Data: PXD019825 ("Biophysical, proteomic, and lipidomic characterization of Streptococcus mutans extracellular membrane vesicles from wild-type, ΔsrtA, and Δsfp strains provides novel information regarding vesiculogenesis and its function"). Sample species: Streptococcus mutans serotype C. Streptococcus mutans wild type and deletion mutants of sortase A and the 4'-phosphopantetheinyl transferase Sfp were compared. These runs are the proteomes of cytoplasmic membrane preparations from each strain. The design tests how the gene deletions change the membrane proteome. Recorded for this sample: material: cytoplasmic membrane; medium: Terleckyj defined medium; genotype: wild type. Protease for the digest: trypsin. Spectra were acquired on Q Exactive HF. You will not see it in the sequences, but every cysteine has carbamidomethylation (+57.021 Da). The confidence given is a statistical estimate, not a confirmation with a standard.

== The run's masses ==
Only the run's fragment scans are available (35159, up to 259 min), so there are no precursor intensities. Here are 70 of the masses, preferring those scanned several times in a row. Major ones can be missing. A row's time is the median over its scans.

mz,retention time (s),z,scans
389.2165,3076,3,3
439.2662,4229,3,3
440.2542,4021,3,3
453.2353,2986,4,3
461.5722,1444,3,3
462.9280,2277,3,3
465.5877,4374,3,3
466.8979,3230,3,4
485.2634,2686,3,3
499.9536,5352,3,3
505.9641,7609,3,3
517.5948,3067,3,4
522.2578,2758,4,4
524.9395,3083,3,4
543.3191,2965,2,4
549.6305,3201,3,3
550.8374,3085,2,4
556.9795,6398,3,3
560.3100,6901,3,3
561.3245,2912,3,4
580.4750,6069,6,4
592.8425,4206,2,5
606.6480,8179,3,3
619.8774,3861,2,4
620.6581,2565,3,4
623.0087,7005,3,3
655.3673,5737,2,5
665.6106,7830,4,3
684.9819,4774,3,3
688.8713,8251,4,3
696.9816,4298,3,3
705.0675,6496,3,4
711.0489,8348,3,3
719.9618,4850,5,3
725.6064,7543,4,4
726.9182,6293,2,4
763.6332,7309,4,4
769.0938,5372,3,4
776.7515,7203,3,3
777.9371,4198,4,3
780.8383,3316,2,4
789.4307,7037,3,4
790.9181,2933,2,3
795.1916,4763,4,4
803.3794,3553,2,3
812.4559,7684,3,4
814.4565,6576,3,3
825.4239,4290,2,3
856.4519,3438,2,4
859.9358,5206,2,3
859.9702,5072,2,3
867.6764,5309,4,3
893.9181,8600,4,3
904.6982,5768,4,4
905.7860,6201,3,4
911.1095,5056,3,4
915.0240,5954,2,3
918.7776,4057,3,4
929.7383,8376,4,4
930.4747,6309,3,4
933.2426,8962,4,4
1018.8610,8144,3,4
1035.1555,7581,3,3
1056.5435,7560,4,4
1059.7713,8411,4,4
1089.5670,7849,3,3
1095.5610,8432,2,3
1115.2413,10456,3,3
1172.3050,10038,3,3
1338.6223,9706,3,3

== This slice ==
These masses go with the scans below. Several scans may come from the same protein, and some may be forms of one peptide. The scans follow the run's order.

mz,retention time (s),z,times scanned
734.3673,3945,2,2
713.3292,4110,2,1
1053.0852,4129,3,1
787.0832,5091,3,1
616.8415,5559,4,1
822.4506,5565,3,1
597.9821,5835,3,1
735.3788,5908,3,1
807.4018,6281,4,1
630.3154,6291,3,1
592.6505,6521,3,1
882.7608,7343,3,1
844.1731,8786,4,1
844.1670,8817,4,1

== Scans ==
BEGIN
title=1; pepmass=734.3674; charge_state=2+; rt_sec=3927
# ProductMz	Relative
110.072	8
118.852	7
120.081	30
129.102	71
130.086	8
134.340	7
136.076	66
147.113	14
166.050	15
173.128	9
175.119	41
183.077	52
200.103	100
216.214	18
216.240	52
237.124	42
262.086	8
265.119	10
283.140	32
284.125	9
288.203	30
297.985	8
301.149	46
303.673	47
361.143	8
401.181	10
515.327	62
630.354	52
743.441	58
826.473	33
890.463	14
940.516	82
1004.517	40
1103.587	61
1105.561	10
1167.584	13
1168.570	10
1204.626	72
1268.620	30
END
Fragment ions: b2 (200.103), y8-64 (940.516), y10-64 (1204.626), imm Y (136.076), y4 (515.327), y9-64 (1103.587), y6 (743.441), y5 (630.354), b2-17 (183.077), b3 (301.149), TY-28 internal (237.124), y1 (175.119), y8 (1004.517), y7-64 (826.473), b3-18 (283.140), y2 (288.203), y10 (1268.620), y7 (890.463), y9 (1167.584), TY internal (265.119), b3-17 (284.125), NM[Oxidation] internal (262.086)
Proposed sequence: AQTYNM[Oxidation]LDNILR (99%)
Source protein: Transcription termination/antitermination protein NusG (nusG, A0AAX1K2L3)

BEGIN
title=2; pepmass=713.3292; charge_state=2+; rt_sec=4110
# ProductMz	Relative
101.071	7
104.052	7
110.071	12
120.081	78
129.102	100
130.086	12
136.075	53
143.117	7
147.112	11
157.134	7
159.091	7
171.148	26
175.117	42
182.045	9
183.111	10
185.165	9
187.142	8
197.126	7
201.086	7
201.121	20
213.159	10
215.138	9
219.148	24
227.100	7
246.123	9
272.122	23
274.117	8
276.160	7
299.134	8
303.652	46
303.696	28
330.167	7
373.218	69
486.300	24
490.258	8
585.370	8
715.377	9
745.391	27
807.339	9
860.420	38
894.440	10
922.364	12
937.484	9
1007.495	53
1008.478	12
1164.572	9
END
Fragment ions: a2 (129.102), imm F (120.081), y3 (373.218), y8 (1007.495), y1 (175.117), y7 (860.420), y6 (745.391), y4 (486.300), b3 (272.122), VL internal (213.159), VL-28 internal (185.165), y5 (585.370), y2 (276.160), imm M (104.052)
Proposed sequence: GVDM[Oxidation]FDCVLPTR (99%)
Source protein: Queuine tRNA-ribosyltransferase (tgt, Q8DVZ3)

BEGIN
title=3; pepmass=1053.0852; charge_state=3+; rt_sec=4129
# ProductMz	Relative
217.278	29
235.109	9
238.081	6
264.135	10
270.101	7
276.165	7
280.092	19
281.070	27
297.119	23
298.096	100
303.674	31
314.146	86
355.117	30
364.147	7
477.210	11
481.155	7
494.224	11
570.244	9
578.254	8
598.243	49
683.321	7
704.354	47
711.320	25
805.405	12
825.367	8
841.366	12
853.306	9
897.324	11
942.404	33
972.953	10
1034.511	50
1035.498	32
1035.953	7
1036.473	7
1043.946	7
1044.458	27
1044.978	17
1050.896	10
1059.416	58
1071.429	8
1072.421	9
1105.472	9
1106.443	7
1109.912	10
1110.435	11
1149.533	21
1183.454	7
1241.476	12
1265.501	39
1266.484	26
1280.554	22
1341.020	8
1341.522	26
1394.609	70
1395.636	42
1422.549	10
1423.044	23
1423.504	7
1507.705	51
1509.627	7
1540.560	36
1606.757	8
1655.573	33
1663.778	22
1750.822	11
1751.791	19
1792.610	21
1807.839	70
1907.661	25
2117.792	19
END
Fragment ions: b3 (314.146), y16(2+) (1059.416), y9 (1265.501), y11 (1540.560), y7 (942.404), y12 (1655.573), y14 (1907.661), b3-17 (297.119), y22(2+) 13C (1423.044), y16 (2117.792), y6 (841.366), b4 (477.210), y17(2+) (1109.912), y22(2+) (1422.549), y16-17(2+) (1050.896), y8 (1105.472), PLDHD internal (578.254), y21(2+) (1341.020), y18(2+) (1183.454), y2 (276.165), YAE internal (364.147)
Proposed sequence: NAQYAEDFTPLDHDCDCYTCQNYTR (99%)
Source protein: Queuine tRNA-ribosyltransferase (tgt, Q8DVZ3)
Further peaks fit a co-eluting peptide: CHGSGVINMDTQTPLGMMR (2+), giving b2 (298.096), b3 (355.117), y4 (494.224), b6 (598.243), y6 (704.354), b7 (711.320), y7 (805.405), b8 (825.367), y9 (1034.511), b10 (1071.429), y10 (1149.533), y13 (1507.705), y16 (1750.822), y17 (1807.839)

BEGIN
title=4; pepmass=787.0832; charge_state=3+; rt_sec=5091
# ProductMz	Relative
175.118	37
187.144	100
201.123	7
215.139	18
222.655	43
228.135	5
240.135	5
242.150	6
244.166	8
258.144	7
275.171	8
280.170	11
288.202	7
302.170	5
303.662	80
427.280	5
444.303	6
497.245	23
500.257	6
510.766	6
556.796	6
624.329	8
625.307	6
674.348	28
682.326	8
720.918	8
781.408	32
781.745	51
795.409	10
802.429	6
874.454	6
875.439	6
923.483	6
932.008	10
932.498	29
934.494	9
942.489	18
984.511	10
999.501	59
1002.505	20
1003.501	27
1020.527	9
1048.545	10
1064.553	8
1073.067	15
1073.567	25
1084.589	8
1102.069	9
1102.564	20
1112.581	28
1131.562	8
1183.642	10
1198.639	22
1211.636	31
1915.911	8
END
Fragment ions: b9 (999.501), p-17(3+) 13C (781.745), y3(2+) (222.655), y1 (175.118), p-17(3+) (781.408), b11 (1211.636), b10 (1112.581), y9-17 (1003.501), b4 (497.245), y9-18 (1002.505), y20(2+) 13C (1102.564), b8 (942.489), y4(2+) (280.170), b7 (795.409), y17(2+) (932.008), y9 (1020.527), y20(2+) (1102.069), y10-17 (1131.562), a10 (1084.589), b6 (682.326), b18 (1915.911), y11(2+) (624.329), b10(2+) (556.796), y7-18 (874.454), y17-17(2+) (923.483), b5 (625.307), b9(2+) (500.257), y9(2+) (510.766), y7-17 (875.439), y3 (444.303), VQ internal (228.135), y3-17 (427.280)
Proposed sequence: RPQDQGLFGIVQGAGFEDLRR (99%)
Source protein: Queuine tRNA-ribosyltransferase (tgt, Q8DVZ3)

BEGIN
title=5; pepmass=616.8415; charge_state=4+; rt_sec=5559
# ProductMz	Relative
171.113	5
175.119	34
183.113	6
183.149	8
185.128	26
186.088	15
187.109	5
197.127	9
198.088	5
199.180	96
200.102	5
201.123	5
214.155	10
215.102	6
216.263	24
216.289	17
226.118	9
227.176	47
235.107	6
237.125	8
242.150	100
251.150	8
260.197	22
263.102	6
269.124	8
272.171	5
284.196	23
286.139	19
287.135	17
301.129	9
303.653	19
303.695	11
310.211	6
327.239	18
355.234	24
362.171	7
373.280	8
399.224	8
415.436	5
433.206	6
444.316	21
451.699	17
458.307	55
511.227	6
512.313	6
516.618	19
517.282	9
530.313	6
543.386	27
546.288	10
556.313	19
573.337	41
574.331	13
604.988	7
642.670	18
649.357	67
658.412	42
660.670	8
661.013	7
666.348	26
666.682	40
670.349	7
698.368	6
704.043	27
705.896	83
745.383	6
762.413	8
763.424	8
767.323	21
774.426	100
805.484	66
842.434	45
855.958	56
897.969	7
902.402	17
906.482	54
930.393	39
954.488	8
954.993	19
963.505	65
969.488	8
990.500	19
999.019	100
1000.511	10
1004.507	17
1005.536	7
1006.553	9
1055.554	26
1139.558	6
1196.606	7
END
Fragment ions: y13(2+) (774.426), y17(2+) (999.019), b3 (242.150), II-28 internal (199.180), y12(2+) (705.896), y11(2+) (649.357), y16(2+) (963.505), y14(2+) (855.958), y4 (458.307), y15(2+) (906.482), II internal (227.176), y8 (842.434), y5 (573.337), y17(3+) 13C (666.682), y1 (175.119), y18(3+) (704.043), y17(3+) (666.348), LA internal (185.128), y18(2+) (1055.554), b4 (355.234), GII internal (284.196), y17-17(2+) (990.500), y13(3+) (516.618), y16-17(2+) (954.993), y10(2+) (556.313), y16(3+) (642.670), a4 (327.239), ANT internal (287.135), AN internal (186.088), a3 (214.155), YH internal (301.129), HL internal (251.150), ANT-18 internal (269.124), y16-18(2+) (954.488), DLVA internal (399.224), y6-18 (670.349), y15-17(2+) (897.969), y7 (745.383), GI internal (171.113)
Proposed sequence: AGIILANTYHLWLRPGDDLVAR (99%)
Source protein: Queuine tRNA-ribosyltransferase (tgt, Q8DVZ3)

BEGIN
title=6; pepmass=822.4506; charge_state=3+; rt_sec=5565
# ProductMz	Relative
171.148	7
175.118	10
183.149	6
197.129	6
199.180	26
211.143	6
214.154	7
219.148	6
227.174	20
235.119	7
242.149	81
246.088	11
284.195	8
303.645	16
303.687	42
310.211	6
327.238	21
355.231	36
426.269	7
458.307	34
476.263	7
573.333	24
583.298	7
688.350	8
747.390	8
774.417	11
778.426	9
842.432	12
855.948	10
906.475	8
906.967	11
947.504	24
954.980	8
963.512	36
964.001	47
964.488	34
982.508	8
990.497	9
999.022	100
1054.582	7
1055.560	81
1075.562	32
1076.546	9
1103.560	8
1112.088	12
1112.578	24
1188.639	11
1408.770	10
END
Fragment ions: y17(2+) (999.022), y18(2+) (1055.560), b3 (242.149), b4 (355.231), y16(2+) (963.512), y4 (458.307), II-28 internal (199.180), y5 (573.333), a4 (327.238), II internal (227.174), y8 (842.432), y19(2+) (1112.088), y21-17(2+) (1188.639), y13(2+) (774.417), y1 (175.118), y14(2+) (855.948), y17-17(2+) (990.497), y15(2+) (906.475), GII internal (284.195), y16-17(2+) (954.980), y6 (688.350), b10 (1054.582), a3 (214.154)
Proposed sequence: AGIILANTYHLWLRPGDDLVAR isolated at M+1 (99%)
Source protein: Queuine tRNA-ribosyltransferase (tgt, Q8DVZ3)

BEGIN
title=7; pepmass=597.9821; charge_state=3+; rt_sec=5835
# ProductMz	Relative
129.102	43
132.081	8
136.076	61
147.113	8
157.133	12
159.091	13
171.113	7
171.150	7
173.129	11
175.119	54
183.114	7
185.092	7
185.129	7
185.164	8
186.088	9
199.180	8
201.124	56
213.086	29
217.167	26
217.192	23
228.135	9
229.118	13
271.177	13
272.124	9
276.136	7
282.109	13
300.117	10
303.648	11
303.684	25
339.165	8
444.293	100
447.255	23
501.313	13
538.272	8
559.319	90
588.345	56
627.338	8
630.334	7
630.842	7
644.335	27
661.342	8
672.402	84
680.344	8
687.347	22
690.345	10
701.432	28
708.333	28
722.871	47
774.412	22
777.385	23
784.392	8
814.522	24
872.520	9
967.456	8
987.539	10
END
Fragment ions: y4 (444.293), y5 (559.319), y6 (672.402), imm Y (136.076), y1 (175.119), b7 (708.333), b7-64 (644.335), y2-17 (271.177), PDS-18 internal (282.109), y9 (987.539), PDS internal (300.117), y8 (872.520), VGA internal (228.135), DGV internal (272.124), a7 (680.344)
Proposed sequence: YLM[Oxidation]GVGAPDSLIDGVIR (90%)
Source protein: Queuine tRNA-ribosyltransferase (tgt, Q8DVZ3)

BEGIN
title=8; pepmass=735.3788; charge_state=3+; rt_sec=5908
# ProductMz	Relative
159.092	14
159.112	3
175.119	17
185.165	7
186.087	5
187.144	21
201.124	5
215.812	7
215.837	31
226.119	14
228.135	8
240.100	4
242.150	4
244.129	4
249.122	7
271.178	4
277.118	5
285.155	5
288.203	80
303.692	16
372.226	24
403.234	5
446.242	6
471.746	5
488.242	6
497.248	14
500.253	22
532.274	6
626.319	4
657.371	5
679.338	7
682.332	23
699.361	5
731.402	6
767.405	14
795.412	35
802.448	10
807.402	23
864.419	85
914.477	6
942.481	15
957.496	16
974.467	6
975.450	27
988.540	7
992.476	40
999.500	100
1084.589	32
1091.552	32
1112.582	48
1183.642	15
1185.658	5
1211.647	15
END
Fragment ions: b9 (999.500), y8 (864.419), y2 (288.203), b10 (1112.582), y9 (992.476), b7 (795.412), y10 (1091.552), a10 (1084.589), y9-17 (975.450), y7 (807.402), b6 (682.332), b9(2+) (500.253), y1 (175.119), b8 (942.481), b11 (1211.647), PQ internal (226.119), b4 (497.248), VQ internal (228.135), y5 (679.338), b4(2+) (249.122), y4 (532.274), QGLF internal (446.242), y9-18 (974.467), b8(2+) (471.746), FE internal (277.118), QG internal (186.087), VQG internal (285.155), y3 (403.234), y2-17 (271.178)
Proposed sequence: RPQDQGLFGIVQGAGFEDLR isolated at M+1 (99%)
Source protein: Queuine tRNA-ribosyltransferase (tgt, Q8DVZ3)

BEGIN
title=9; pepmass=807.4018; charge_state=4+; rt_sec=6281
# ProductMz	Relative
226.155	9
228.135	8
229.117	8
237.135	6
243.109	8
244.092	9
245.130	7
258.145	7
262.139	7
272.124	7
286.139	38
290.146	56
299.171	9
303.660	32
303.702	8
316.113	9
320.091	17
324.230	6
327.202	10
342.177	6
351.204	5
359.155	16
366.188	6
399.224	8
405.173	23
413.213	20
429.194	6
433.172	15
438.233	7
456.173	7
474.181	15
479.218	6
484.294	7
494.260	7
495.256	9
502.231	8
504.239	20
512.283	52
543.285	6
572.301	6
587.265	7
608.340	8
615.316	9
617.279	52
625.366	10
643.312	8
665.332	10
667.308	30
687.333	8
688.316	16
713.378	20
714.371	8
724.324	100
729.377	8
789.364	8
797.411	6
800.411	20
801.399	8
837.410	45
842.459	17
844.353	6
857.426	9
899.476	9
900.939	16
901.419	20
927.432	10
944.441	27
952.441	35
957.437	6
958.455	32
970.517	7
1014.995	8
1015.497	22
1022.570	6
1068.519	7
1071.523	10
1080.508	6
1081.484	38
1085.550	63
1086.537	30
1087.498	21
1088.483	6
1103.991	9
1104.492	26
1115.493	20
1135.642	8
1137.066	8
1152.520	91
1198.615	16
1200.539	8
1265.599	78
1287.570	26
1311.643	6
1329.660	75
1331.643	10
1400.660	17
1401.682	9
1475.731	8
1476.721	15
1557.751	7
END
Fragment ions: y13 (1400.660), y11 (1198.615), y23(2+) (1331.643), b20(2+) (1071.523), b4 (299.171), b27(2+) (1475.731), y12(2+) (643.312), b22-17(2+) (1200.539), y2-18 (258.145)
Proposed sequence: AGGLHKFM[Oxidation]NWDQPILTDSGGFQVYSLAEK isolated at M+1 (35%) / something unlisted (65%)
Source protein: Queuine tRNA-ribosyltransferase (tgt, Q8DVZ3), if the peptide is right

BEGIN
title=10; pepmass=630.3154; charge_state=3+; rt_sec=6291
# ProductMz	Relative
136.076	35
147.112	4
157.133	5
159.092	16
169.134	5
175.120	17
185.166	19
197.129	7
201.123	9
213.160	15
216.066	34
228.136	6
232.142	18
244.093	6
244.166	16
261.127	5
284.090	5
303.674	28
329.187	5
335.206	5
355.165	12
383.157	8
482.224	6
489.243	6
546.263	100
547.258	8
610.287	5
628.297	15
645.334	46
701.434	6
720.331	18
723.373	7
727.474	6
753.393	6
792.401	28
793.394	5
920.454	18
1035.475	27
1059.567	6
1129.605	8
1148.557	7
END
Fragment ions: y5 (546.263), y6 (645.334), y7 (792.401), y10 (1035.475), y2 (232.142), y9 (920.454), y1 (175.120), b6 (628.297), b4-18 (383.157), y11 (1148.557), b7-18 (723.373), y4 (489.243), b5-18 (482.224), VQ internal (228.136), DGA internal (244.093), b6-18 (610.287), b3-18 (284.090)
Proposed sequence: EGDVVQIIDGAFVGQEGR (99%)
Source protein: Transcription termination/antitermination protein NusG (nusG, A0AAX1K2L3)

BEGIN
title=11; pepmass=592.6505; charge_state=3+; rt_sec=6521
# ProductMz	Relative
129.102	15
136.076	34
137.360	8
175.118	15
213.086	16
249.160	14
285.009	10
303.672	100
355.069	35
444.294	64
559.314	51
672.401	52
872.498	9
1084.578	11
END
Relative to scan 7, this peptide measures about 15.99 Da lighter. The peaks in common include that scan's y1, y4, y5 and y6.
Fragment ions: y4 (444.294), y6 (672.401), y5 (559.314), imm Y (136.076), PD internal (213.086), y1 (175.118), a2 (249.160)
Proposed sequence: YLMGVGAPDSLIDGVIR (90%)
Source protein: Queuine tRNA-ribosyltransferase (tgt, Q8DVZ3)

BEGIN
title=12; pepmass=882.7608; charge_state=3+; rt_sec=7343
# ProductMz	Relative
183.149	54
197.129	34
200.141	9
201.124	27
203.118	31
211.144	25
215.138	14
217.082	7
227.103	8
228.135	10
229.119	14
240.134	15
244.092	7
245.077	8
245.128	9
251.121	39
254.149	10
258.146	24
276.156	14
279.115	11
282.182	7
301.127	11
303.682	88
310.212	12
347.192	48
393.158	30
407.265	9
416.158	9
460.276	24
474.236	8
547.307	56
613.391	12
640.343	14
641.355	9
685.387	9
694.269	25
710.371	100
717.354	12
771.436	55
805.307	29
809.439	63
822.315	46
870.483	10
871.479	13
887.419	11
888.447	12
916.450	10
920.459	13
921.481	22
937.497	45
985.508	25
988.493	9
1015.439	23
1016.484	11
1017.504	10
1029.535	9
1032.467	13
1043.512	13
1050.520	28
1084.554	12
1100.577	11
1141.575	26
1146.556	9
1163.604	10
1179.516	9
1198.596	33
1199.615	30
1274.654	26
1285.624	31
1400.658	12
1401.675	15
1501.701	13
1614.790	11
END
Fragment ions: y6 (710.371), y7 (809.439), y5 (547.307), PI-28 internal (183.149), y3 (347.192), b6 (822.315), y8 (937.497), a2 (251.121), LT-18 internal (197.129), y11 (1198.596), y12 (1285.624), b3 (393.158), b6-17 (805.307), SL internal (201.124), y10 (1141.575), b5 (694.269), PI internal (211.144), y4 (460.276), y2-18 (258.146), b8-17 (1015.439), LT internal (215.138), y2 (276.156), b8 (1032.467), y14 (1501.701), y8-17 (920.459), y9 (1084.554), y13 (1400.658), b2 (279.115), NW internal (301.127), y15 (1614.790), QV internal (228.135), QV-28 internal (200.141), NWD internal (416.158), DQ internal (244.092), TD internal (217.082)
Proposed sequence: FMNWDQPILTDSGGFQVYSLAEK (90%)
Source protein: Queuine tRNA-ribosyltransferase (tgt, Q8DVZ3)

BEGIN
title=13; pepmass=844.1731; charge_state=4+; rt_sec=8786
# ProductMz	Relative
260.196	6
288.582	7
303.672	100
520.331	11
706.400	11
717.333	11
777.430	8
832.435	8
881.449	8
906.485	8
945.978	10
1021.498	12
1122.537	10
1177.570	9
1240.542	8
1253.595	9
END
Fragment ions: y8 (1021.498), y4 (520.331), b12-17(2+) (717.333), y5 (706.400), b16(2+) (945.978), y9 (1122.537), y10 (1253.595), y7 (906.485), y6 (777.430), b15(2+) (881.449)
Proposed sequence: TKEVEENRFPGYVLVEMVMTDEAWFVVR (90%)
Source protein: Transcription termination/antitermination protein NusG (nusG, A0AAX1K2L3)

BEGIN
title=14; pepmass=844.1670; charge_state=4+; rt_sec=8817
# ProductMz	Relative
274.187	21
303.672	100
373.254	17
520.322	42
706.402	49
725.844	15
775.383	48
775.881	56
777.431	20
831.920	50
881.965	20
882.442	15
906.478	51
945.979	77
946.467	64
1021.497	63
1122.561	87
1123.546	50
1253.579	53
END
Same precursor as scan 13. The peaks in common include that scan's b16(2+), y4, y5, y6, y7, y8, y9 and y10.
Fragment ions: y9 (1122.561), b16(2+) (945.979), y8 (1021.497), b13(2+) 13C (775.881), y10 (1253.579), y7 (906.478), b14(2+) (831.920), y5 (706.402), b13(2+) (775.383), y4 (520.322), y2 (274.187), y6 (777.431), y3 (373.254), b12(2+) (725.844)
Proposed sequence: TKEVEENRFPGYVLVEMVMTDEAWFVVR (90%)
Source protein: Transcription termination/antitermination protein NusG (nusG, A0AAX1K2L3)

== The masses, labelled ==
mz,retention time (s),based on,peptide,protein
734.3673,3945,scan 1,AQTYNM[Oxidation]LDNILR,nusG
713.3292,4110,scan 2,GVDM[Oxidation]FDCVLPTR,tgt
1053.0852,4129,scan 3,NAQYAEDFTPLDHDCDCYTCQNYTR,tgt
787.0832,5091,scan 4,RPQDQGLFGIVQGAGFEDLRR,tgt
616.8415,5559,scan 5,AGIILANTYHLWLRPGDDLVAR,tgt
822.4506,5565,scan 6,AGIILANTYHLWLRPGDDLVAR isolated at M+1,tgt
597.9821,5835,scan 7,YLM[Oxidation]GVGAPDSLIDGVIR,tgt
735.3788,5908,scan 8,RPQDQGLFGIVQGAGFEDLR isolated at M+1,tgt
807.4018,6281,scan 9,AGGLHKFM[Oxidation]NWDQPILTDSGGFQVYSLAEK isolated at M+1 (only a guess),"tgt, if the peptide is right"
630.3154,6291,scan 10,EGDVVQIIDGAFVGQEGR,nusG
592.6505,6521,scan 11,YLMGVGAPDSLIDGVIR,tgt
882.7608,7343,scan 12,FMNWDQPILTDSGGFQVYSLAEK,tgt
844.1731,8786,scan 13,TKEVEENRFPGYVLVEMVMTDEAWFVVR,nusG
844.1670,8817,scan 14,TKEVEENRFPGYVLVEMVMTDEAWFVVR,nusG

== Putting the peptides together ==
- Scans 1, 10, 13 and 14: 3 peptides of Transcription termination/antitermination protein NusG (nusG, A0AAX1K2L3). These scans cover residues 29-40, 56-83 and 129-146 of its 178 residues.
- Scans 2, 3, 4, 5, 6, 7, 8, 11 and 12: 7 peptides of Queuine tRNA-ribosyltransferase (tgt, Q8DVZ3). These scans cover residues 58-79, 86-108, 182-202, 248-276 and 294-318 of its 380 residues. Scan 9 may belong here too.